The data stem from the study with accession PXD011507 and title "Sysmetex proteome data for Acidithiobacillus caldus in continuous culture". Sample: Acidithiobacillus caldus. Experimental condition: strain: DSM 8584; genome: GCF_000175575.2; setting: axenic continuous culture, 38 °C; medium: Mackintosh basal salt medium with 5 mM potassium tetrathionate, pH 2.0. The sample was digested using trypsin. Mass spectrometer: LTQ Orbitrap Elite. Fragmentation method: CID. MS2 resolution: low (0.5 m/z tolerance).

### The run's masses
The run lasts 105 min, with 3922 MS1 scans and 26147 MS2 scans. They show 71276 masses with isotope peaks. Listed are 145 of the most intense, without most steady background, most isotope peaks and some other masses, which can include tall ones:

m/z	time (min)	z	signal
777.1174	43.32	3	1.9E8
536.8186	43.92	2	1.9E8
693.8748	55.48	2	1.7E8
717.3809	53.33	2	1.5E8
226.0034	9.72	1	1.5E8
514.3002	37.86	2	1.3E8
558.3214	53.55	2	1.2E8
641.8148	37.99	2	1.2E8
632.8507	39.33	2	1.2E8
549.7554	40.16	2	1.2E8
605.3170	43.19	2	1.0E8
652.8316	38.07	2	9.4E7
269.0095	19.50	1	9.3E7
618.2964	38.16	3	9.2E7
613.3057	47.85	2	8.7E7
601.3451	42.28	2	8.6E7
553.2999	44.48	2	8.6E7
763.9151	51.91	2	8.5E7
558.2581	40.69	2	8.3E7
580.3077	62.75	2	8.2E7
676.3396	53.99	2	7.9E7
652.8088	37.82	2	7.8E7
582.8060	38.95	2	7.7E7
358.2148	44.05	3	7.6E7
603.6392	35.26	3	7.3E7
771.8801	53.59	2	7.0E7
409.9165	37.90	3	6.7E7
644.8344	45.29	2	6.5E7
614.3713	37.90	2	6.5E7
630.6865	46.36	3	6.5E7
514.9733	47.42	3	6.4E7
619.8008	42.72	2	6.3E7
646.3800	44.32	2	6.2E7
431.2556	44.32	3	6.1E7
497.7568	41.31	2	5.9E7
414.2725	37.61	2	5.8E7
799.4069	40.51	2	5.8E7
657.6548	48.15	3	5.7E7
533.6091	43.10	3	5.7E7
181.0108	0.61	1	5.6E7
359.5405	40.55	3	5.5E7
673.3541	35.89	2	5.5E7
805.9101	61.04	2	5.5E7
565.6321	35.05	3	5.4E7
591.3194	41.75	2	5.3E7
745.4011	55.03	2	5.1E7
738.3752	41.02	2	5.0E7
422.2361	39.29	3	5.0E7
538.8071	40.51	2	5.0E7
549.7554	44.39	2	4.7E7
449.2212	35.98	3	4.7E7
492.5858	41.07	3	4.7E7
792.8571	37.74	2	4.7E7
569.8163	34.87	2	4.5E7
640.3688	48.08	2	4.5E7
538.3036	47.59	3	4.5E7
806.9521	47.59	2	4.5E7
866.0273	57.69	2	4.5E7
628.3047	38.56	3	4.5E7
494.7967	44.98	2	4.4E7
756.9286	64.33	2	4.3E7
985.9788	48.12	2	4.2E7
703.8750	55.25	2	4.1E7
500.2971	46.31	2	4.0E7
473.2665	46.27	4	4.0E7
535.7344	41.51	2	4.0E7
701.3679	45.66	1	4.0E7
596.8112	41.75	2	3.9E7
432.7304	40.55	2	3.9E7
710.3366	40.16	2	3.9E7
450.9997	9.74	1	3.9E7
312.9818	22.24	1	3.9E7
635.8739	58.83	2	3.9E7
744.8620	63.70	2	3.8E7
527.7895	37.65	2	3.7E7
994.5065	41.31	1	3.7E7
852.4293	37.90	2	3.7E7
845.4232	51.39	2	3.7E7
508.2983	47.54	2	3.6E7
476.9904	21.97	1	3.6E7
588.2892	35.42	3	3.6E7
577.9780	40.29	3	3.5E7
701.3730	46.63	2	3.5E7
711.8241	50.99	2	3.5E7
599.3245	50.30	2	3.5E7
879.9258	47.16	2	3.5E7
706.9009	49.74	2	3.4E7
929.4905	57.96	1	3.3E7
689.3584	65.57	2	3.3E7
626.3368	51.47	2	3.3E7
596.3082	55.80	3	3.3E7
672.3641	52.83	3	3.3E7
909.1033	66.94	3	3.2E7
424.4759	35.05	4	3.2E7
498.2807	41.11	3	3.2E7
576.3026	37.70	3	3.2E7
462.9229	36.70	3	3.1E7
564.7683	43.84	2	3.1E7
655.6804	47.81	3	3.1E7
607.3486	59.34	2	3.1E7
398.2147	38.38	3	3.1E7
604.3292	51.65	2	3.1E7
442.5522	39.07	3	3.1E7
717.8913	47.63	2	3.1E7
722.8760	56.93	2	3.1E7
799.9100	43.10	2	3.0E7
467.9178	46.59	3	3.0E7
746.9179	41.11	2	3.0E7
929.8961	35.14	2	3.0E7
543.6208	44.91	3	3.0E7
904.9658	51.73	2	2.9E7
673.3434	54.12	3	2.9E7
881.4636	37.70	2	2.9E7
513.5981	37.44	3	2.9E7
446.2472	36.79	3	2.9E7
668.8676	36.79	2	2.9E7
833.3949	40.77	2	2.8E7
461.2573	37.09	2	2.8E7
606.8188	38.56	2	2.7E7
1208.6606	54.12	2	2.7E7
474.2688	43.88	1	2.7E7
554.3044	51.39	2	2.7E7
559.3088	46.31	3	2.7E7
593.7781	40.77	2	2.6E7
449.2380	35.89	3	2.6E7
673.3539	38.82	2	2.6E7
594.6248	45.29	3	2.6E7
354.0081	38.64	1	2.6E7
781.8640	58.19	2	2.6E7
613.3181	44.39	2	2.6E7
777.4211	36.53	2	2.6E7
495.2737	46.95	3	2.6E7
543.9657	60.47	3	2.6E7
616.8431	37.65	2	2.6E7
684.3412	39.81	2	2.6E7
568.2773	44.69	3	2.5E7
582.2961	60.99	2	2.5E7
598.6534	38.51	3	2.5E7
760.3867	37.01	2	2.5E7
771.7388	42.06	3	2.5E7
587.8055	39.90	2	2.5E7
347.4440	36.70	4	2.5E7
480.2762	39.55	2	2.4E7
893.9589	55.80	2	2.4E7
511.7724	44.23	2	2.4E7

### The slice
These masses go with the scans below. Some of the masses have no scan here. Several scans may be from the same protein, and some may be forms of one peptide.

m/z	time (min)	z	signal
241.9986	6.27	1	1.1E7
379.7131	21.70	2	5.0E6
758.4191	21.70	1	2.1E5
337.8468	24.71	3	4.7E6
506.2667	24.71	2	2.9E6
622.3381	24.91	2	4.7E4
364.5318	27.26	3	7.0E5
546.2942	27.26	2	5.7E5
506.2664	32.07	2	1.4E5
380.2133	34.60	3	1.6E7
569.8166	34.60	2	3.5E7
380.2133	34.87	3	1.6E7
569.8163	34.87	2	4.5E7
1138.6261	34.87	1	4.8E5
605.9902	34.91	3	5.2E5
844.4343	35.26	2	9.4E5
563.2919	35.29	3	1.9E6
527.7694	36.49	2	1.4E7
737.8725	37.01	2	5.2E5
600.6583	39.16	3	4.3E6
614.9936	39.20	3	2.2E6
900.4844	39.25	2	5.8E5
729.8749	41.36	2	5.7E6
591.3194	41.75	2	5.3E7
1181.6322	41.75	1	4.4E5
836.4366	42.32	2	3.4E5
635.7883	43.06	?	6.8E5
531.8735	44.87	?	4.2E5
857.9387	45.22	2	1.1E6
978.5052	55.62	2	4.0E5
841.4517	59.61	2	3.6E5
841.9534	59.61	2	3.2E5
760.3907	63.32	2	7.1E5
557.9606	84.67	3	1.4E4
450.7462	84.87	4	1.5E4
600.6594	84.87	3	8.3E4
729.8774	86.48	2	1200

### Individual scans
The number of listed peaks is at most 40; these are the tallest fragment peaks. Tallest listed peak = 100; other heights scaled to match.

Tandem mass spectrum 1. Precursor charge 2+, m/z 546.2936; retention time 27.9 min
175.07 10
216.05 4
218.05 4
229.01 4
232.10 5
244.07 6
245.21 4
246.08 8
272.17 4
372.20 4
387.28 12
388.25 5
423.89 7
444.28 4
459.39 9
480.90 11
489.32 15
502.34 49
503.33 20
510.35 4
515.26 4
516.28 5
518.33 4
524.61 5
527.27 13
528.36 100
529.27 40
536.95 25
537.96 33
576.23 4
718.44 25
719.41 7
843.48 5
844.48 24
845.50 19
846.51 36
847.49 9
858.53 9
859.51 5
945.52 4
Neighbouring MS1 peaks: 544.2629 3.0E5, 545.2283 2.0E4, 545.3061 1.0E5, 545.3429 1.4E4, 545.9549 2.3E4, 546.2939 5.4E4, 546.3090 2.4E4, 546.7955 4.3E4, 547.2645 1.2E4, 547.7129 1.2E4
Candidate: MNKSELIEK
Match probability: 0.99
Protein: DNA-binding protein HU (BAE27_06535, A0A1E7YVE8)
Fragment ions:
218.05,a2+
229.01,b2-NH3+
246.08,b2+
372.20,y3-NH3+
423.89,y7++
444.28,b4-NH3+
480.90,y8++
502.34,y4+
503.33,y4+ isotope
718.44,y6+
719.41,y6+ isotope
846.51,y7+
847.49,y7+ isotope
945.52,b8+

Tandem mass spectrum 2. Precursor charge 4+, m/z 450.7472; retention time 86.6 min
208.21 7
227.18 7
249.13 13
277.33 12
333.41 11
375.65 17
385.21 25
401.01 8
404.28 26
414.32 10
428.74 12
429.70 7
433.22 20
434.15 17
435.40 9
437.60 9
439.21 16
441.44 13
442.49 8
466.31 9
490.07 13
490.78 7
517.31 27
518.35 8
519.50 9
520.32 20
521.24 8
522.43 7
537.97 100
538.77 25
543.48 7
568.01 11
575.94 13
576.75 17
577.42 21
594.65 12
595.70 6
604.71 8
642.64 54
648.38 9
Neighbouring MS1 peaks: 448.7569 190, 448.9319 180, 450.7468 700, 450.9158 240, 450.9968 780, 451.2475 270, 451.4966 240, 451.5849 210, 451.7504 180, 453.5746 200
Candidate: KGRNPATGQEIMIAASR
Match probability: 0.99
Protein: DNA-binding protein HU (BAE27_06535, A0A1E7YVE8)
Fragment ions:
277.33,b5++
333.41,y3+
404.28,y4+
517.31,y5+
518.35,y5+ isotope
520.32,b10++
537.97,y10++
576.75,b11++
642.64,b12++
648.38,y6+

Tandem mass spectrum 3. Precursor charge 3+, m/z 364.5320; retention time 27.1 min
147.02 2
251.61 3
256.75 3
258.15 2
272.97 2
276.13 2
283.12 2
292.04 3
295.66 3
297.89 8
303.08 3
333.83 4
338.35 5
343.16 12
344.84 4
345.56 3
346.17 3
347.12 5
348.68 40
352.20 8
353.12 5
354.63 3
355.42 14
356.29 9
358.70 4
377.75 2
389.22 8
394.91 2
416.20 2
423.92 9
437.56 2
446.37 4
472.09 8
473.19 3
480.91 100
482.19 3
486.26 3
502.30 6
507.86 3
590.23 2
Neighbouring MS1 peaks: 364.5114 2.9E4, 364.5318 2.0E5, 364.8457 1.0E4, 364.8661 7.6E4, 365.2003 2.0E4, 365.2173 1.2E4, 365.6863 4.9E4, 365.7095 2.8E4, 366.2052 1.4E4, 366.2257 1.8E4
The same neutral mass as scan 1, in a different charge state. Shared peaks include that scan's y4+, y7++ and y8++.
Candidate: MNKSELIEK
Match probability: 0.99
Protein: DNA-binding protein HU (BAE27_06535, A0A1E7YVE8)
Fragment ions:
147.02,y1+
276.13,y2+
295.66,b5++
343.16,b6-H2O++
346.17,a3+
352.20,b6++
389.22,y3+
423.92,y7++
472.09,y8-H2O++ or y8-NH3++
480.91,y8++
502.30,y4+
590.23,b5+

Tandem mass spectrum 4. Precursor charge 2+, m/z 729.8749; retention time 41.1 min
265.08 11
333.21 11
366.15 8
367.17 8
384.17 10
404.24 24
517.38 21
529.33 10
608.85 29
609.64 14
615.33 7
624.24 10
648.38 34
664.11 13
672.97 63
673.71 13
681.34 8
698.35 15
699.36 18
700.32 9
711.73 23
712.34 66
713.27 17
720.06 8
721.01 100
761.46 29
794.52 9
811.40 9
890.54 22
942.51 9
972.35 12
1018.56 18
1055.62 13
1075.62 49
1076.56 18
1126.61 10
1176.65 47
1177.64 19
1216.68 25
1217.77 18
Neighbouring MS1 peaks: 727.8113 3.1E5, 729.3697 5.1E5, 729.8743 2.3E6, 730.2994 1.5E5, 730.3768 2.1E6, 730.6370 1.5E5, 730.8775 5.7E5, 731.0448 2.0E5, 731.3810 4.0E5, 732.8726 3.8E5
Against scan 2, this peptide measures about 341.22 Da lighter. The peaks in common include scan 2's y3+, y4+, y5+ and y6+.
Candidate: NPATGQEIMIAASR
Match probability: 0.99
Protein: DNA-binding protein HU (BAE27_06535, A0A1E7YVE8)
Fragment ions:
265.08,b3-H2O+
333.21,y3+
366.15,b4-H2O+
367.17,b4-NH3+
384.17,b4+
404.24,y4+
517.38,y5+
529.33,y10-H2O++
615.33,y12-H2O++
648.38,y6+
672.97,y13++
681.34,b7-NH3+
698.35,b7+
721.01,p-H2O++
761.46,y7+
811.40,b8+
890.54,y8+
942.51,b9+
1018.56,y9+
1055.62,b10+
1075.62,y10+
1076.56,y10+ isotope
1126.61,b11+
1176.65,y11+
1177.64,y11+ isotope

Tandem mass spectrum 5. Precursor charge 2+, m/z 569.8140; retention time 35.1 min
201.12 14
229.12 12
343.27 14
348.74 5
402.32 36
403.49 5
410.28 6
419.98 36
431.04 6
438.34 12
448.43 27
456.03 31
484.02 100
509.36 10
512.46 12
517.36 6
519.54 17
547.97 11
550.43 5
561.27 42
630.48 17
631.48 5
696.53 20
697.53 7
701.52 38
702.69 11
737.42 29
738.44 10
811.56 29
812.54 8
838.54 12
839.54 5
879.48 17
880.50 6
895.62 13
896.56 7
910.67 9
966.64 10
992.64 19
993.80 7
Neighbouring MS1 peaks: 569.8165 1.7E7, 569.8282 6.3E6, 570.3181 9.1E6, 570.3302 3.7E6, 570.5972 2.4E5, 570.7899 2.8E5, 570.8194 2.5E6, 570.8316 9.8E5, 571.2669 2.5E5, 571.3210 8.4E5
Candidate: TAAGHALDAALK
Match probability: 0.90
Protein: DNA-binding protein HU (BAE27_06535, A0A1E7YVE8)
Fragment ions:
402.32,y4+
403.49,y4+ isotope
410.28,a5+
419.98,y8++
438.34,b5+
448.43,y9++
484.02,y10++
509.36,b6+
517.36,y5+
519.54,y11++
561.27,p-H2O++
630.48,y6+
631.48,y6+ isotope
701.52,y7+
702.69,y7+ isotope
737.42,b8+
738.44,b8+ isotope
838.54,y8+
839.54,y8+ isotope
879.48,b10+
880.50,b10+ isotope
895.62,y9+
896.56,y9+ isotope
966.64,y10+
992.64,b11+
993.80,b11+ isotope

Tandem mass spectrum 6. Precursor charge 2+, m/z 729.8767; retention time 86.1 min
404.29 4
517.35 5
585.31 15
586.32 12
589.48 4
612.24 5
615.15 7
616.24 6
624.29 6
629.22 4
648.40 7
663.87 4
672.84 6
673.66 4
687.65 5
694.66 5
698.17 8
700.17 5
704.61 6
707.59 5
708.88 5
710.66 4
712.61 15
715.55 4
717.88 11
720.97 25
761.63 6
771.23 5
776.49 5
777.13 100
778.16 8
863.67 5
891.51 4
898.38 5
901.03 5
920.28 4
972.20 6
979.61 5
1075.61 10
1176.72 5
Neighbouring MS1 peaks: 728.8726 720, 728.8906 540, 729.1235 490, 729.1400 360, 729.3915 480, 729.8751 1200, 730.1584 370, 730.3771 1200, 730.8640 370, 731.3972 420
Same precursor as scan 4, but 45 min later. Recurring here: scan 4's y4+, y5+, y6+, y10+ and y11+.
Candidate: NPATGQEIMIAASR
Match probability: 0.99
Protein: DNA-binding protein HU (BAE27_06535, A0A1E7YVE8)
Fragment ions:
404.29,y4+
517.35,y5+
648.40,y6+
720.97,p-H2O++
1075.61,y10+
1176.72,y11+

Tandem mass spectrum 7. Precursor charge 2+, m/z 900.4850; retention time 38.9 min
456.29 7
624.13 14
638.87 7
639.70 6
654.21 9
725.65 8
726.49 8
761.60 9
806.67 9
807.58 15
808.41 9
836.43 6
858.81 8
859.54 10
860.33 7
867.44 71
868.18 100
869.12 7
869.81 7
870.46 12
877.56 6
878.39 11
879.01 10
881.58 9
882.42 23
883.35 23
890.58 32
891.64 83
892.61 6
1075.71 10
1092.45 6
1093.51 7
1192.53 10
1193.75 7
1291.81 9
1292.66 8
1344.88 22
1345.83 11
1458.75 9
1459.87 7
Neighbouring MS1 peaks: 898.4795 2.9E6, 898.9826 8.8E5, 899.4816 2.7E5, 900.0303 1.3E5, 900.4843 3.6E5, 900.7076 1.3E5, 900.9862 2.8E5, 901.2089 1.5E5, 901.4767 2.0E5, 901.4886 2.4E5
Relative to scan 4, this peptide measures about 341.22 Da heavier. The peaks in common include that scan's y7+, y8+ and y10+. Moved by the same mass: that scan's b4+ to 725.65 (b7+ here).
Candidate: KGRNPATGQEIMIAASR
Match probability: 0.99
Protein: DNA-binding protein HU (BAE27_06535, A0A1E7YVE8)
Fragment ions:
456.29,b4+
725.65,b7+
761.60,y7+
836.43,y16++
890.58,y8+
891.64,p-H2O++
1075.71,y10+
1344.88,y13+
1345.83,y13+ isotope
1458.75,y14+
1459.87,y14+ isotope

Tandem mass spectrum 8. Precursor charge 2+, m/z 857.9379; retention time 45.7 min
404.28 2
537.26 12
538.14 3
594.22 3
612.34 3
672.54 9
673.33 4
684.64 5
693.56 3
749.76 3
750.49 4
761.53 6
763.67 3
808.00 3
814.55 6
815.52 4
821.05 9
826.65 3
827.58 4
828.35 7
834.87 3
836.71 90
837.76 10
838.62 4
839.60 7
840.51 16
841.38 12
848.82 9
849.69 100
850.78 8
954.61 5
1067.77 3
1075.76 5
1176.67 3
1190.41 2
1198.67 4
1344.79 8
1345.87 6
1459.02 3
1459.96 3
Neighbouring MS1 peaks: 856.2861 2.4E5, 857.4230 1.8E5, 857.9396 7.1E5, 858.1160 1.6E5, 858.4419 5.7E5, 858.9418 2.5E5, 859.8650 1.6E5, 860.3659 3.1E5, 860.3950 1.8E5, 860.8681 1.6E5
Against scan 7, the neutral mass is about 85.09 Da lighter. Recurring here: scan 7's y7+, y10+ and y13+.
Candidate: (+43.01)-GRNPATGQEIMIAASR
Match probability: 0.85
Runners-up: another sequence or form [0.15]
Protein: DNA-binding protein HU (BAE27_06535, A0A1E7YVE8)
Fragment ions:
404.28,y4+
612.34,a6+
761.53,y7+
808.00,y15++
848.82,p-H2O++
954.61,b9+
1075.76,y10+
1176.67,y11+
1198.67,b11+
1344.79,y13+
1345.87,y13+ isotope

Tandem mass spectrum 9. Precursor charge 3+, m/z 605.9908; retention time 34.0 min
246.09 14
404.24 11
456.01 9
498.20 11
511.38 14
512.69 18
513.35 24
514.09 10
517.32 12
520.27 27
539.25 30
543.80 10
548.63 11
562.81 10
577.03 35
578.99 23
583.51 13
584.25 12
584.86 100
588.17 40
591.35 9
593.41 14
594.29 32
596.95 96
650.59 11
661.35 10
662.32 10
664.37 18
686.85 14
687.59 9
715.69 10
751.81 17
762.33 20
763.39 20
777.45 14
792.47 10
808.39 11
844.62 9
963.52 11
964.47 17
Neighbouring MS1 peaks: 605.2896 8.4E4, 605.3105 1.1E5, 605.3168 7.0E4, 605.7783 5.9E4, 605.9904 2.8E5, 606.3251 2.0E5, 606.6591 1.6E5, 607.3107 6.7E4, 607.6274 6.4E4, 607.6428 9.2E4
Relative to scan 2, the neutral mass is about 15.99 Da heavier. The peaks in common include scan 2's b10++, b11++, y4+ and y5+. Moved by the same mass, divided by the ion's charge: that scan's b12++ to 650.59, y6+ to 664.37.
Candidate: KGRNPATGQEIM(+15.99)IAASR
Match probability: 0.90
Protein: DNA-binding protein HU (BAE27_06535, A0A1E7YVE8)
Fragment ions:
404.24,y4+
456.01,b9++
511.38,b10-H2O++
517.32,y5+
520.27,b10++
577.03,b11++
596.95,y11++
650.59,b12++
664.37,y6+
777.45,y7+
844.62,y16++

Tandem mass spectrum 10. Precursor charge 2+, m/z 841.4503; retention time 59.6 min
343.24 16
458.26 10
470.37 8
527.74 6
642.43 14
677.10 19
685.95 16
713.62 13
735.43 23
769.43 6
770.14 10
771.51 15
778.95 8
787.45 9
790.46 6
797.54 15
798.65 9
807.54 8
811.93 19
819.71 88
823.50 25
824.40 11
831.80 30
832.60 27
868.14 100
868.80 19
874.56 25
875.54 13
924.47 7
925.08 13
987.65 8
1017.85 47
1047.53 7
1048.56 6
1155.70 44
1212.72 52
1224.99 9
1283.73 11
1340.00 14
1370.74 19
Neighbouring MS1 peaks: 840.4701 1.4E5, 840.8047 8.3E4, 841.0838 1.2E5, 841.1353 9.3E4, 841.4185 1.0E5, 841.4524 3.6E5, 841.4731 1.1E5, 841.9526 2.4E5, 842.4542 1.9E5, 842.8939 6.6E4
Candidate: VLVSAGPTWEALDPAR
Match probability: 0.99
Protein: Coenzyme A biosynthesis bifunctional protein CoaBC (coaBC, A0A1E7YNX1)
Fragment ions:
343.24,y3+
458.26,y4+
470.37,b5+
642.43,y6+
677.10,y13-H2O++
685.95,y13++
735.43,y14++
771.51,y7+
1155.70,y10+
1212.72,y11+
1283.73,y12+
1370.74,y13+

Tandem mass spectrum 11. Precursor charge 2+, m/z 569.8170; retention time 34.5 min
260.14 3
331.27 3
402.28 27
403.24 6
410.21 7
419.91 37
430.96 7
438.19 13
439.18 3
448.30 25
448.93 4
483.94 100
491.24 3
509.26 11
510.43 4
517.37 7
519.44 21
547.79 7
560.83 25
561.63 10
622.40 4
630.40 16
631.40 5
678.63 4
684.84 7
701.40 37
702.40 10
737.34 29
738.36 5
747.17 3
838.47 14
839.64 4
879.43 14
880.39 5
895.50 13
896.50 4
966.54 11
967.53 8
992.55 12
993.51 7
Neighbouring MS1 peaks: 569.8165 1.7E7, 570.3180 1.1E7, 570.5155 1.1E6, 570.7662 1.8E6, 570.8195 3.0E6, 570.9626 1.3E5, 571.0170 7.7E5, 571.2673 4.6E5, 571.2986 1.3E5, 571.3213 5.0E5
Same precursor as scan 5. Recurring here: that scan's y7+, y8+, y8++, y9+, y9++, y10+, y10++ and y11++.
Candidate: TAAGHALDAALK
Match probability: 0.99
Protein: DNA-binding protein HU (BAE27_06535, A0A1E7YVE8)
Fragment ions:
260.14,y2+
331.27,y3+
402.28,y4+
403.24,y4+ isotope
410.21,a5+
419.91,y8++
438.19,b5+
439.18,b5+ isotope
448.30,y9++
483.94,y10++
491.24,b6-H2O+
509.26,b6+
510.43,b6+ isotope
517.37,y5+
519.44,y11++
560.83,p-H2O++
622.40,b7+
630.40,y6+
631.40,y6+ isotope
701.40,y7+
702.40,y7+ isotope
737.34,b8+
738.36,b8+ isotope
838.47,y8+
839.64,y8+ isotope
879.43,b10+
880.39,b10+ isotope
895.50,y9+
896.50,y9+ isotope
966.54,y10+
967.53,y10+ isotope
992.55,b11+
993.51,b11+ isotope

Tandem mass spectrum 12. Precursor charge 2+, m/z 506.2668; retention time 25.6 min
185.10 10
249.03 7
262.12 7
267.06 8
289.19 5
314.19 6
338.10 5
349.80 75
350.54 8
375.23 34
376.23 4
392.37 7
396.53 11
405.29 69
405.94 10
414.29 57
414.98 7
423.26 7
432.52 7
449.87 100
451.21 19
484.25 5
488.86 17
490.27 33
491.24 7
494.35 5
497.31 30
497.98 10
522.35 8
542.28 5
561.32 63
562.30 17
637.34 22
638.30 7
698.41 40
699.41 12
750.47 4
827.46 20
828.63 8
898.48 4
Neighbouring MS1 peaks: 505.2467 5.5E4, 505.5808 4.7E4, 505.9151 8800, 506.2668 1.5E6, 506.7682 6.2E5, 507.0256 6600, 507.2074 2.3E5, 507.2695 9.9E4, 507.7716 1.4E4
Candidate: IAEHADLSR
Match probability: 0.99
Protein: DNA-binding protein HU (BAE27_06535, A0A1E7YVE8)
Fragment ions:
185.10,b2+
262.12,y2+
314.19,b3+
349.80,y6++
375.23,y3+
376.23,y3+ isotope
414.29,y7++
423.26,a4+
449.87,y8++
451.21,b4+
490.27,y4+
491.24,y4+ isotope
494.35,a5+
497.31,p-H2O++
522.35,b5+
561.32,y5+
562.30,y5+ isotope
637.34,b6+
638.30,b6+ isotope
698.41,y6+
699.41,y6+ isotope
750.47,b7+
827.46,y7+
828.63,y7+ isotope
898.48,y8+

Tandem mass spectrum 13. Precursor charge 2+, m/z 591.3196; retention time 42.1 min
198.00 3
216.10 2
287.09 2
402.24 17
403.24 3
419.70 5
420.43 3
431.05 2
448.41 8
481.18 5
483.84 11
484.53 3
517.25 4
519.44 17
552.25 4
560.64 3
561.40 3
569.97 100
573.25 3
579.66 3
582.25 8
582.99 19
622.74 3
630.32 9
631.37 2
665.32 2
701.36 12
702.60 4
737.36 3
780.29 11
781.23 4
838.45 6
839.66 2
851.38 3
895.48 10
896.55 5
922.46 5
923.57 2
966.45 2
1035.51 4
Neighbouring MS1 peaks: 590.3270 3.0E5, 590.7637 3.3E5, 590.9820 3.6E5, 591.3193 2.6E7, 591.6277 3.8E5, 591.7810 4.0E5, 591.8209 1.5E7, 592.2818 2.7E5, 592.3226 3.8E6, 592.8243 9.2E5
Against scan 11, this peptide measures about 43.01 Da heavier. Shared peaks include that scan's y7+, y8+, y8++, y9+, y9++, y10+, y10++ and y11++. Moved by the same mass: scan 11's b5+ to 481.18, b6+ to 552.25, b7+ to 665.32, b8+ to 780.29, b10+ to 922.46.
Candidate: (+43.01)-TAAGHALDAALK
Match probability: 0.85
Runners-up: another sequence or form [0.15]
Protein: DNA-binding protein HU (BAE27_06535, A0A1E7YVE8)
Fragment ions:
198.00,b2-H2O+
216.10,b2+
287.09,b3+
402.24,y4+
403.24,y4+ isotope
419.70,y8++
448.41,y9++
481.18,b5+
483.84,y10++
517.25,y5+
519.44,y11++
552.25,b6+
582.25,p-H2O++
582.99,p-NH3++
630.32,y6+
631.37,y6+ isotope
665.32,b7+
701.36,y7+
780.29,b8+
781.23,b8+ isotope
838.45,y8+
851.38,b9+
895.48,y9+
896.55,y9+ isotope
922.46,b10+
923.57,b10+ isotope
966.45,y10+
1035.51,b11+

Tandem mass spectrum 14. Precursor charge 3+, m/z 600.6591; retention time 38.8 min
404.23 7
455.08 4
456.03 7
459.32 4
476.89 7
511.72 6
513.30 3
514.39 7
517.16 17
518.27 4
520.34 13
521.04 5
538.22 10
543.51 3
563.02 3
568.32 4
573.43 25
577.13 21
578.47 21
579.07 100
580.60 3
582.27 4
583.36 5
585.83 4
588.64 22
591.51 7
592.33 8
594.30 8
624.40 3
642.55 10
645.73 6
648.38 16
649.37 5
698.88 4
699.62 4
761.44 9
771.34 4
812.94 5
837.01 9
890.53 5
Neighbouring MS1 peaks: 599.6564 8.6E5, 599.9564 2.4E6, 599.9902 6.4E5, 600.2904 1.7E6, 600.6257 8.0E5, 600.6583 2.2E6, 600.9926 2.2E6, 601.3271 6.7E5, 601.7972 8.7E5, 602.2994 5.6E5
Same neutral mass as scan 2, in a different charge state, but 48 min earlier. The peaks in common include that scan's b10++, b11++, b12++, y4+, y6+ and y10++.
Candidate: KGRNPATGQEIMIAASR
Match probability: 0.99
Protein: DNA-binding protein HU (BAE27_06535, A0A1E7YVE8)
Fragment ions:
404.23,y4+
520.34,b10++
538.22,y10++
577.13,b11++
588.64,y11++
642.55,b12++
648.38,y6+
649.37,y6+ isotope
698.88,b13++
761.44,y7+
890.53,y8+

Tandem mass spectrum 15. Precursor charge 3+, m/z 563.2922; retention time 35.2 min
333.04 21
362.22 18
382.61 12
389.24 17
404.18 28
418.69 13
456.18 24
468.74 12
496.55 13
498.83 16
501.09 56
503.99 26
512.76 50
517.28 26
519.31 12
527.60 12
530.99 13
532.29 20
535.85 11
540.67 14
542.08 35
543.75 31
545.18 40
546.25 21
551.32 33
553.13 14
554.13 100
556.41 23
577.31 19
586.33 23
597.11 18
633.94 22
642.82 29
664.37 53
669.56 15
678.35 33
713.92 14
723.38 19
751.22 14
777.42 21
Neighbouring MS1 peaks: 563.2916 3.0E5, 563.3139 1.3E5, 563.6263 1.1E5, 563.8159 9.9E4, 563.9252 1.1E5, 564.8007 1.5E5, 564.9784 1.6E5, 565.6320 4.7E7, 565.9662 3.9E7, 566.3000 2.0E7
Against scan 9, this peptide measures about 128.10 Da lighter. The peaks in common include that scan's y4+, y5+, y6+ and y7+. Moved by the same mass, divided by the ion's charge: that scan's b10++ to 456.18 (b9++ here), b11++ to 512.76 (b10++ here), b12++ to 586.33 (b11++ here).
Candidate: GRNPATGQEIM(+15.99)IAASR
Match probability: 0.99
Protein: DNA-binding protein HU (BAE27_06535, A0A1E7YVE8)
Fragment ions:
389.24,y7++
404.18,y4+
456.18,b9++
512.76,b10++
517.28,y5+
586.33,b11++
633.94,b12-H2O++
642.82,b12++
664.37,y6+
678.35,b13++
713.92,b14++
777.42,y7+

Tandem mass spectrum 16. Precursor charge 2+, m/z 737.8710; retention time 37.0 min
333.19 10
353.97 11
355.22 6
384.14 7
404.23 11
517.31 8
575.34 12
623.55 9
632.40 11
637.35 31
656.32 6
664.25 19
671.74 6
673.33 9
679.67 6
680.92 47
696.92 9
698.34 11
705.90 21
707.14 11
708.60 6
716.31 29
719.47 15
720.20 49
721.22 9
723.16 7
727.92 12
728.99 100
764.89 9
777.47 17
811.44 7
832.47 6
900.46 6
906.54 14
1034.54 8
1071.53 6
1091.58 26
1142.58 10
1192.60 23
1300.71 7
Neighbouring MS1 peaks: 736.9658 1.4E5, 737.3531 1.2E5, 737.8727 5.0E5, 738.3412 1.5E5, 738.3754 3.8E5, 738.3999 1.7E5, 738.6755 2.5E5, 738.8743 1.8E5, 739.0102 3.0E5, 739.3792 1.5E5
Against scan 6, this peptide measures about 15.99 Da heavier. The peaks in common include that scan's y4+ and y5+. Moved by the same mass: scan 6's y6+ to 664.25, y10+ to 1091.58, y11+ to 1192.60.
Candidate: NPATGQEIM(+15.99)IAASR
Match probability: 0.99
Protein: DNA-binding protein HU (BAE27_06535, A0A1E7YVE8)
Fragment ions:
333.19,y3+
384.14,b4+
404.23,y4+
517.31,y5+
623.55,y12-H2O++
632.40,y12++
664.25,y6+
680.92,y13++
698.34,b7+
728.99,p-H2O++
777.47,y7+
811.44,b8+
906.54,y8+
1034.54,y9+
1071.53,b10+
1091.58,y10+
1142.58,b11+
1192.60,y11+
1300.71,b13+

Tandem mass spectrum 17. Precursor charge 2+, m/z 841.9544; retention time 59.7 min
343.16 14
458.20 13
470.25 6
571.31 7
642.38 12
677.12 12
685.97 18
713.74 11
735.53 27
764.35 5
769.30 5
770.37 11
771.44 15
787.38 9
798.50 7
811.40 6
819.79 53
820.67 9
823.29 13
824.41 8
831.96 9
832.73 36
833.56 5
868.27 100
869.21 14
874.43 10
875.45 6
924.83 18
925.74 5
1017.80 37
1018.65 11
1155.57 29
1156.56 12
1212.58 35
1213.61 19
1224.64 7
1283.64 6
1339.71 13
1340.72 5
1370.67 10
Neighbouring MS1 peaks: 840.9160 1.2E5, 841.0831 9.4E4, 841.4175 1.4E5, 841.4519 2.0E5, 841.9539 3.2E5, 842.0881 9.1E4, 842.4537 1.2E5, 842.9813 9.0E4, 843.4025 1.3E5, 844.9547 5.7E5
Candidate: VLVSAGPTWEALDPAR at M+1
Match probability: 0.99
Protein: Coenzyme A biosynthesis bifunctional protein CoaBC (coaBC, A0A1E7YNX1)
Fragment ions:
343.16,y3+
458.20,y4+
470.25,b5+
571.31,y5+
642.38,y6+
685.97,y13++
735.53,y14++
771.44,y7+
832.73,p-H2O++
1155.57,y10+
1156.56,y10+ isotope
1212.58,y11+
1213.61,y11+ isotope
1224.64,b12+
1283.64,y12+
1339.71,b13+
1340.72,b13+ isotope
1370.67,y13+

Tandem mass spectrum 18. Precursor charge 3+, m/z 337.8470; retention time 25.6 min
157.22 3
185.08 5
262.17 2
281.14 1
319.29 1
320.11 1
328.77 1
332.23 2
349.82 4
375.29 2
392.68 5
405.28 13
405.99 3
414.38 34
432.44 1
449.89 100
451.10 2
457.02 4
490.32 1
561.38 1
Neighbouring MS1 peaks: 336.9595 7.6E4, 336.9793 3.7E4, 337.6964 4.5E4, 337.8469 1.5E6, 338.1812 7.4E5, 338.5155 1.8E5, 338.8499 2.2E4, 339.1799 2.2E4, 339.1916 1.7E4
Same neutral mass as scan 12, at another charge and at about the same time. Recurring here: that scan's b2+, y4+, y6++, y7++ and y8++.
Candidate: IAEHADLSR
Match probability: 0.99
Protein: DNA-binding protein HU (BAE27_06535, A0A1E7YVE8)
Fragment ions:
185.08,b2+
349.82,y6++
405.28,y7-H2O++
414.38,y7++
449.89,y8++
490.32,y4+

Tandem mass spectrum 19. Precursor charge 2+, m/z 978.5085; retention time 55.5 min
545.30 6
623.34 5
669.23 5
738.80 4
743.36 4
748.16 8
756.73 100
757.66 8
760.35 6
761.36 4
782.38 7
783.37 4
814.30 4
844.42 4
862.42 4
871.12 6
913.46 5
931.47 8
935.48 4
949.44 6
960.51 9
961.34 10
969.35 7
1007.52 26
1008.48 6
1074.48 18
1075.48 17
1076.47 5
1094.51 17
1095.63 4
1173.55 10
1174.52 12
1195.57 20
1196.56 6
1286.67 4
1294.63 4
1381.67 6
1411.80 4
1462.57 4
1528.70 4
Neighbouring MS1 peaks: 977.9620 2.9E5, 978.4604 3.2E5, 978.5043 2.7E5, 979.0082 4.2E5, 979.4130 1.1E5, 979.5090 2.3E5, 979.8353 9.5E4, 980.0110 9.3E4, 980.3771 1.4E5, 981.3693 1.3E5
Candidate: SQIVFSVTSPSDYPTTVK
Match probability: 0.99
Protein: DUF302 domain-containing protein (BAE27_01750, A0A1E7YQG8)
Fragment ions:
545.30,y5+
743.36,b7-H2O+
761.36,b7+
814.30,y15++
844.42,b8-H2O+
862.42,b8+
871.12,y16++
931.47,b9-H2O+
949.44,b9+
1007.52,y9+
1008.48,y9+ isotope
1094.51,y10+
1095.63,y10+ isotope
1195.57,y11+
1196.56,y11+ isotope
1294.63,y12+
1381.67,y13+
1411.80,b13+
1528.70,y14+

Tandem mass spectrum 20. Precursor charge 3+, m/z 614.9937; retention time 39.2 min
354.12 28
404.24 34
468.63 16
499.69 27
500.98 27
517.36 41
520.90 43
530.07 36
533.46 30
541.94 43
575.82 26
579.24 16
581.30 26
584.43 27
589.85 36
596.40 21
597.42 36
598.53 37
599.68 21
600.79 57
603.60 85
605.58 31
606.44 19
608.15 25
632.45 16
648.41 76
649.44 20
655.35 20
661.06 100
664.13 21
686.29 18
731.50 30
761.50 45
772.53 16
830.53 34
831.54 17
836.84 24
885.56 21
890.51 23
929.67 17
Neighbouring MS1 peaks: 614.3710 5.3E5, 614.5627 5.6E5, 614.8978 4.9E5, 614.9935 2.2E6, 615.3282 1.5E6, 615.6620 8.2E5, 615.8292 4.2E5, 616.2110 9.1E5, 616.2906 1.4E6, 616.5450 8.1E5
Relative to scan 2, this peptide measures about 43.00 Da heavier. The peaks in common include that scan's y4+, y5+ and y6+. Shifted by that mass, divided by the ion's charge: scan 2's b10++ to 541.94, b11++ to 598.53.
Candidate: (+43.01)-KGRNPATGQEIMIAASR
Match probability: 0.70
Runners-up: another sequence or form [0.30]
Protein: DNA-binding protein HU (BAE27_06535, A0A1E7YVE8), if the peptide is right
Fragment ions:
404.24,y4+
500.98,y9-H2O++
517.36,y5+
541.94,b10++
596.40,b5+
598.53,b11++
648.41,y6+
664.13,b12++ or y13-H2O++
761.50,y7+
836.84,y16++
890.51,y8+

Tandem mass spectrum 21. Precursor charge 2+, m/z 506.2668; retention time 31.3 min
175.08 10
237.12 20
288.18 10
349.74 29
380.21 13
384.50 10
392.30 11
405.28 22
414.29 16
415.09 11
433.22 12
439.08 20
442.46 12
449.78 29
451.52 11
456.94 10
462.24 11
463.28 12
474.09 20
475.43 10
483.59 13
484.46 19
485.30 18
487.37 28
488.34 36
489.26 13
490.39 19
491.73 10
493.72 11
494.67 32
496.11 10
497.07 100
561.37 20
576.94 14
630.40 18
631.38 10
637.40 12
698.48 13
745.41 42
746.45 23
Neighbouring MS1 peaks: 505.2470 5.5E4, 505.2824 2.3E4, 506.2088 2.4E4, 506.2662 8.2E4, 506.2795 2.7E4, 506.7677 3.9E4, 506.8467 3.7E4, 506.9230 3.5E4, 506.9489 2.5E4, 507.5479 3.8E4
Same precursor as scan 12, but 6 min later. Shared peaks include scan 12's b4+, b6+, y4+, y5+, y6+, y6++, y7++ and y8++.
Candidate: IAEHADLSR
Match probability: 0.99
Protein: DNA-binding protein HU (BAE27_06535, A0A1E7YVE8)
Fragment ions:
175.08,y1+
349.74,y6++
414.29,y7++
433.22,b4-H2O+
449.78,y8++
451.52,b4+
490.39,y4+
497.07,p-H2O++
561.37,y5+
637.40,b6+
698.48,y6+

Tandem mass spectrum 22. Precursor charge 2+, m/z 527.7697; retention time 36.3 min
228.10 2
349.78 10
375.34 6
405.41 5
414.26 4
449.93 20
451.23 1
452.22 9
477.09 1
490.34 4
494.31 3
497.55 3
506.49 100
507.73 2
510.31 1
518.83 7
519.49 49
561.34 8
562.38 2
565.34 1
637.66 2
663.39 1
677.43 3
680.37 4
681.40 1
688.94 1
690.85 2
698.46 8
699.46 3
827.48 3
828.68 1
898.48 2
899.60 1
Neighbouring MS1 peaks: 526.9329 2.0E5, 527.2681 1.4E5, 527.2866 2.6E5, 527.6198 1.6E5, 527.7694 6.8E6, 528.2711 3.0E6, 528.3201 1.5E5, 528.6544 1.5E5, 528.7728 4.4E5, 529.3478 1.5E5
Compared with scan 18, this peptide measures about 43.01 Da heavier. Recurring here: that scan's y4+, y6++, y7++ and y8++.
Candidate: (+43.01)-IAEHADLSR
Match probability: 0.85
Runners-up: another sequence or form [0.15]
Protein: DNA-binding protein HU (BAE27_06535, A0A1E7YVE8)
Fragment ions:
349.78,y6++
375.34,y3+
405.41,y7-H2O++
414.26,y7++
449.93,y8++
490.34,y4+
494.31,b4+
518.83,p-H2O++
561.34,y5+
562.38,y5+ isotope
565.34,b5+
698.46,y6+
699.46,y6+ isotope
827.48,y7+
898.48,y8+
899.60,y8+ isotope

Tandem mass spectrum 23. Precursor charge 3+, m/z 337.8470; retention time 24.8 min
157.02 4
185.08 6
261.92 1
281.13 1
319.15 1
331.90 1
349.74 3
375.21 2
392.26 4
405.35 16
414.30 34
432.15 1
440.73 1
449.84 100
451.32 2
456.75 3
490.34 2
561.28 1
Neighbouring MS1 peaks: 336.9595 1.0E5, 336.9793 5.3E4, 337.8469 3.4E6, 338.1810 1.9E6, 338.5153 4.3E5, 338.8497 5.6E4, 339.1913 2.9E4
The same precursor as scan 18. Recurring here: scan 18's b2+, y6++, y7++ and y8++.
Candidate: IAEHADLSR
Match probability: 0.99
Protein: DNA-binding protein HU (BAE27_06535, A0A1E7YVE8)
Fragment ions:
185.08,b2+
349.74,y6++
405.35,y7-H2O++
414.30,y7++
449.84,y8++
451.32,b4+
561.28,y5+

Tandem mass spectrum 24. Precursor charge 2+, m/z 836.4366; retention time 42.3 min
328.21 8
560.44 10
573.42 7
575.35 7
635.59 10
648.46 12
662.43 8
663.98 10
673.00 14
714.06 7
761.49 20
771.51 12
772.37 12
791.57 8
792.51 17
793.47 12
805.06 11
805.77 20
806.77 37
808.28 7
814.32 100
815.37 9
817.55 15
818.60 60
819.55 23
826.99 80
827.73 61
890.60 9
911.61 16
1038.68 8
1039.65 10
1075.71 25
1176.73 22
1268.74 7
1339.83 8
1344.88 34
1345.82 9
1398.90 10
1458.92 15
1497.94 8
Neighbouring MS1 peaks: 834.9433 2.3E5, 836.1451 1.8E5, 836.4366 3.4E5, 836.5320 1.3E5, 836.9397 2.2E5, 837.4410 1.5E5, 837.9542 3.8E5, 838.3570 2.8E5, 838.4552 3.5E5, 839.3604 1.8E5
Relative to scan 8, the neutral mass is about 43.00 Da lighter. Recurring here: that scan's y7+, y10+, y11+, y13+ and y15++. Shifted by that mass: scan 8's b9+ to 911.61.
Candidate: GRNPATGQEIMIAASR
Match probability: 0.99
Protein: DNA-binding protein HU (BAE27_06535, A0A1E7YVE8)
Fragment ions:
328.21,b3+
648.46,y6+
663.98,y13-H2O++
673.00,y13++
761.49,y7+
808.28,y15++
826.99,p-H2O++
890.60,y8+
911.61,b9+
1075.71,y10+
1176.73,y11+
1268.74,b12+
1339.83,b13+
1344.88,y13+
1345.82,y13+ isotope
1458.92,y14+
1497.94,b15+

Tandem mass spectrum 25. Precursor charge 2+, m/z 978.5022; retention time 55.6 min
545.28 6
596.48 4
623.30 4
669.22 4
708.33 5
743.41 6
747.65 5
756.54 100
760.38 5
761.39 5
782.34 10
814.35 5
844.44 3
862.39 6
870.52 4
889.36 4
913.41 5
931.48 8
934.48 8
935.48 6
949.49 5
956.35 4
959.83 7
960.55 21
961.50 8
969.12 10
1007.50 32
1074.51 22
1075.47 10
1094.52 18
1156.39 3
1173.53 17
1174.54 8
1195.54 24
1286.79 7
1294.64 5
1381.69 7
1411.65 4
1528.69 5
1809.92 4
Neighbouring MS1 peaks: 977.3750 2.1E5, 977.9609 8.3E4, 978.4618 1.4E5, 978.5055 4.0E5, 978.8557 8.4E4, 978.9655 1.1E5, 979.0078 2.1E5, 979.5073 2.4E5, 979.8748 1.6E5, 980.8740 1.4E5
The same precursor as scan 19 and at about the same time. Shared peaks include scan 19's y5+, y9+, y10+, y11+, y12+, y13+, y14+ and y15++.
Candidate: SQIVFSVTSPSDYPTTVK
Match probability: 0.99
Protein: DUF302 domain-containing protein (BAE27_01750, A0A1E7YQG8)
Fragment ions:
545.28,y5+
708.33,y6+
743.41,b7-H2O+
761.39,b7+
814.35,y15++
844.44,b8-H2O+
862.39,b8+
931.48,b9-H2O+
949.49,b9+
969.12,p-H2O++
1007.50,y9+
1094.52,y10+
1195.54,y11+
1294.64,y12+
1381.69,y13+
1411.65,b13+
1528.69,y14+
1809.92,b17+

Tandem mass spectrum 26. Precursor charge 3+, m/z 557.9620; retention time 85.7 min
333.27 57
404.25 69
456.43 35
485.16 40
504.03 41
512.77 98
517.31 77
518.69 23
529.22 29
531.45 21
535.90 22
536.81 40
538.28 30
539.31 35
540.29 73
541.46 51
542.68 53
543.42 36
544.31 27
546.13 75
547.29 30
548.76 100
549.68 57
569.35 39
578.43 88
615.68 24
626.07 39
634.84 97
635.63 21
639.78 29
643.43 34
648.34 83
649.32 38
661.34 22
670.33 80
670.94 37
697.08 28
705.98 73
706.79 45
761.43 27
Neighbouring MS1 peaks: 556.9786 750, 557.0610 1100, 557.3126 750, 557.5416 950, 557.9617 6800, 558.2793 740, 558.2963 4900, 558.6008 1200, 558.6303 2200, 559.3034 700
Compared with scan 15, this peptide measures about 15.99 Da lighter. Shared peaks include scan 15's b9++, b10++, y4+ and y5+. Shifted by that mass, divided by the ion's charge: scan 15's b11++ to 578.43, b12++ to 634.84, b13++ to 670.33, b14++ to 705.98, y6+ to 648.34.
Candidate: GRNPATGQEIMIAASR
Match probability: 0.90
Protein: DNA-binding protein HU (BAE27_06535, A0A1E7YVE8)
Fragment ions:
333.27,y3+
404.25,y4+
456.43,b9++
512.77,b10++
517.31,y5+
538.28,y10++
578.43,b11++
634.84,b12++
648.34,y6+
649.32,y6+ isotope
661.34,b13-H2O++
670.33,b13++
697.08,b14-H2O++
705.98,b14++
761.43,y7+

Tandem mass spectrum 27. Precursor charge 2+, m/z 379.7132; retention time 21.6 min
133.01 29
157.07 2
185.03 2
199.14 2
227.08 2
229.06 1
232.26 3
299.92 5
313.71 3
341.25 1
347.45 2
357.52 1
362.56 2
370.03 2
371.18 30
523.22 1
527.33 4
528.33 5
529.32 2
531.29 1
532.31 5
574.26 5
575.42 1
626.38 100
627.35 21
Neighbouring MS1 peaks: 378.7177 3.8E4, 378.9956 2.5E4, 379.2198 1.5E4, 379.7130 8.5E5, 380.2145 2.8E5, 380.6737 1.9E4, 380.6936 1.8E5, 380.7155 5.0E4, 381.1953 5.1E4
Candidate: ALRDAVN
Match probability: 0.99
Protein: DNA-binding protein HU (BAE27_06535, A0A1E7YVE8)
Fragment ions:
133.01,y1+
232.26,y2+
313.71,b6++
341.25,b3+
527.33,b5+
574.26,y5+
575.42,y5+ isotope
626.38,b6+
627.35,b6+ isotope

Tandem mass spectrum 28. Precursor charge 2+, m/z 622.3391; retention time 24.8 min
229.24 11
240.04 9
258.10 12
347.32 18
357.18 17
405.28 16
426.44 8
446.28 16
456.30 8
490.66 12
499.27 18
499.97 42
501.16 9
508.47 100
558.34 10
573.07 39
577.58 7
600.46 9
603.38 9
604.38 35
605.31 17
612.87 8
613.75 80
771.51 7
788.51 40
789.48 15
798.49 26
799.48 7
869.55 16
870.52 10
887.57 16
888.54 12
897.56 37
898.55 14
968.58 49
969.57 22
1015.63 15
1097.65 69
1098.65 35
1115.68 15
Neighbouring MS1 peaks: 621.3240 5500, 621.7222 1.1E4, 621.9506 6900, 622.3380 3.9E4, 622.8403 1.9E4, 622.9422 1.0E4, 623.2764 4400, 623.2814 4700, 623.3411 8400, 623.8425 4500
Candidate: VEQVGREVAEK
Match probability: 0.99
Protein: DUF302 domain-containing protein (BAE27_01750, A0A1E7YQG8)
Fragment ions:
229.24,b2+
347.32,y3+
357.18,b3+
446.28,y4+
456.30,b4+
508.47,y9++
558.34,y5-NH3+
573.07,y10++
613.75,p-H2O++
771.51,y7-NH3+
788.51,y7+
789.48,y7+ isotope
798.49,b7+
799.48,b7+ isotope
869.55,y8-H2O+ or a8+
887.57,y8+
888.54,y8+ isotope
897.56,b8+
898.55,b8+ isotope
968.58,b9+
969.57,b9+ isotope
1015.63,y9+
1097.65,b10+
1098.65,b10+ isotope

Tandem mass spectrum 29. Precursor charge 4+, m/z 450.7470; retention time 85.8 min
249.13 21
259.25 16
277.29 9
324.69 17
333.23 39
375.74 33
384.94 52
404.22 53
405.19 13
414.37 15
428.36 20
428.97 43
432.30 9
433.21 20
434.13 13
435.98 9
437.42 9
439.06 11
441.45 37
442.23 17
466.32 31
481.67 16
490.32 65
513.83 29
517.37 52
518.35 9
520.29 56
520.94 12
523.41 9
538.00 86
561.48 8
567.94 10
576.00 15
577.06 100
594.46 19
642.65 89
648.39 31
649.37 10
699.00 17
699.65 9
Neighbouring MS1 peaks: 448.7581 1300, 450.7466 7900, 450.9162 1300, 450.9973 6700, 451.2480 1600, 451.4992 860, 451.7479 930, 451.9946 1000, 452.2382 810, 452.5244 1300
Same precursor as scan 2. Shared peaks include scan 2's b5++, b10++, b11++, b12++, y3+, y4+, y5+ and y6+.
Candidate: KGRNPATGQEIMIAASR
Match probability: 0.99
Protein: DNA-binding protein HU (BAE27_06535, A0A1E7YVE8)
Fragment ions:
259.25,y5++
277.29,b5++
333.23,y3+
404.22,y4+
405.19,y4+ isotope
428.97,b12+++
490.32,b14+++
517.37,y5+
518.35,y5+ isotope
520.29,b10++
577.06,b11++
642.65,b12++
648.39,y6+
649.37,y6+ isotope
699.00,b13++

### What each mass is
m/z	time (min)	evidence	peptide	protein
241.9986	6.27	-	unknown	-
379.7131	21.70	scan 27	ALRDAVN	DNA-binding protein HU (A0A1E7YVE8)
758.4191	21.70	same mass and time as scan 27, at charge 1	ALRDAVN	DNA-binding protein HU (A0A1E7YVE8)
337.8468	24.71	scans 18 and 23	IAEHADLSR	DNA-binding protein HU (A0A1E7YVE8)
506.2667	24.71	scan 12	IAEHADLSR	DNA-binding protein HU (A0A1E7YVE8)
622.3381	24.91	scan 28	VEQVGREVAEK	DUF302 domain-containing protein (A0A1E7YQG8)
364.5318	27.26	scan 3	MNKSELIEK	DNA-binding protein HU (A0A1E7YVE8)
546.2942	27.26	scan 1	MNKSELIEK	DNA-binding protein HU (A0A1E7YVE8)
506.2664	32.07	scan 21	IAEHADLSR	DNA-binding protein HU (A0A1E7YVE8)
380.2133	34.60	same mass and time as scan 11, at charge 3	TAAGHALDAALK	DNA-binding protein HU (A0A1E7YVE8)
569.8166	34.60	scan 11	TAAGHALDAALK	DNA-binding protein HU (A0A1E7YVE8)
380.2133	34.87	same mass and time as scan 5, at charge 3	TAAGHALDAALK	DNA-binding protein HU (A0A1E7YVE8)
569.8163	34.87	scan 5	TAAGHALDAALK	DNA-binding protein HU (A0A1E7YVE8)
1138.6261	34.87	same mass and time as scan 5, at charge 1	TAAGHALDAALK	DNA-binding protein HU (A0A1E7YVE8)
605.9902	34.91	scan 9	KGRNPATGQEIM(+15.99)IAASR	DNA-binding protein HU (A0A1E7YVE8)
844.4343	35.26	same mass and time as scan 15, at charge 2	GRNPATGQEIM(+15.99)IAASR	DNA-binding protein HU (A0A1E7YVE8)
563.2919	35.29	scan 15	GRNPATGQEIM(+15.99)IAASR	DNA-binding protein HU (A0A1E7YVE8)
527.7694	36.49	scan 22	(+43.01)-IAEHADLSR	DNA-binding protein HU (A0A1E7YVE8)
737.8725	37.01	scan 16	NPATGQEIM(+15.99)IAASR	DNA-binding protein HU (A0A1E7YVE8)
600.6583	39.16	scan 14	KGRNPATGQEIMIAASR	DNA-binding protein HU (A0A1E7YVE8)
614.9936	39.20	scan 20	(+43.01)-KGRNPATGQEIMIAASR (uncertain)	DNA-binding protein HU (A0A1E7YVE8), if the peptide is right
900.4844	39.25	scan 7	KGRNPATGQEIMIAASR	DNA-binding protein HU (A0A1E7YVE8)
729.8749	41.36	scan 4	NPATGQEIMIAASR	DNA-binding protein HU (A0A1E7YVE8)
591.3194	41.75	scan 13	(+43.01)-TAAGHALDAALK	DNA-binding protein HU (A0A1E7YVE8)
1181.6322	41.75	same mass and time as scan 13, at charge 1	(+43.01)-TAAGHALDAALK	DNA-binding protein HU (A0A1E7YVE8)
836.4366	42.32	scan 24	GRNPATGQEIMIAASR	DNA-binding protein HU (A0A1E7YVE8)
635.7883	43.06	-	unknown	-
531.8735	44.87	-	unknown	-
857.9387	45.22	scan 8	(+43.01)-GRNPATGQEIMIAASR	DNA-binding protein HU (A0A1E7YVE8)
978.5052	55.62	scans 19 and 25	SQIVFSVTSPSDYPTTVK	DUF302 domain-containing protein (A0A1E7YQG8)
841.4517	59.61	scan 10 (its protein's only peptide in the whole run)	VLVSAGPTWEALDPAR	coaBC (rests on one peptide)
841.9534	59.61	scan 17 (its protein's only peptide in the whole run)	VLVSAGPTWEALDPAR at M+1	coaBC (rests on one peptide)
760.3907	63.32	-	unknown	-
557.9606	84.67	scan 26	GRNPATGQEIMIAASR	DNA-binding protein HU (A0A1E7YVE8)
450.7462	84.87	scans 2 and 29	KGRNPATGQEIMIAASR	DNA-binding protein HU (A0A1E7YVE8)
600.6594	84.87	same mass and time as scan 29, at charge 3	KGRNPATGQEIMIAASR	DNA-binding protein HU (A0A1E7YVE8)
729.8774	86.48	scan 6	NPATGQEIMIAASR	DNA-binding protein HU (A0A1E7YVE8)

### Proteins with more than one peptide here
- Scans 1, 2, 3, 4, 5, 6, 7, 8, 9, 11, 12, 13, 14, 15, 16, 18, 21, 22, 23, 24, 26, 27 and 29: 7 peptides of DNA-binding protein HU (BAE27_06535, A0A1E7YVE8). These scans cover residues 1-30, 59-75 and 84-90 of its 90 residues. Scan 20 may belong here too.
- Scans 19, 25 and 28: 2 peptides of DUF302 domain-containing protein (BAE27_01750, A0A1E7YQG8). These scans cover residues 2-19 and 111-121 of its 131 residues.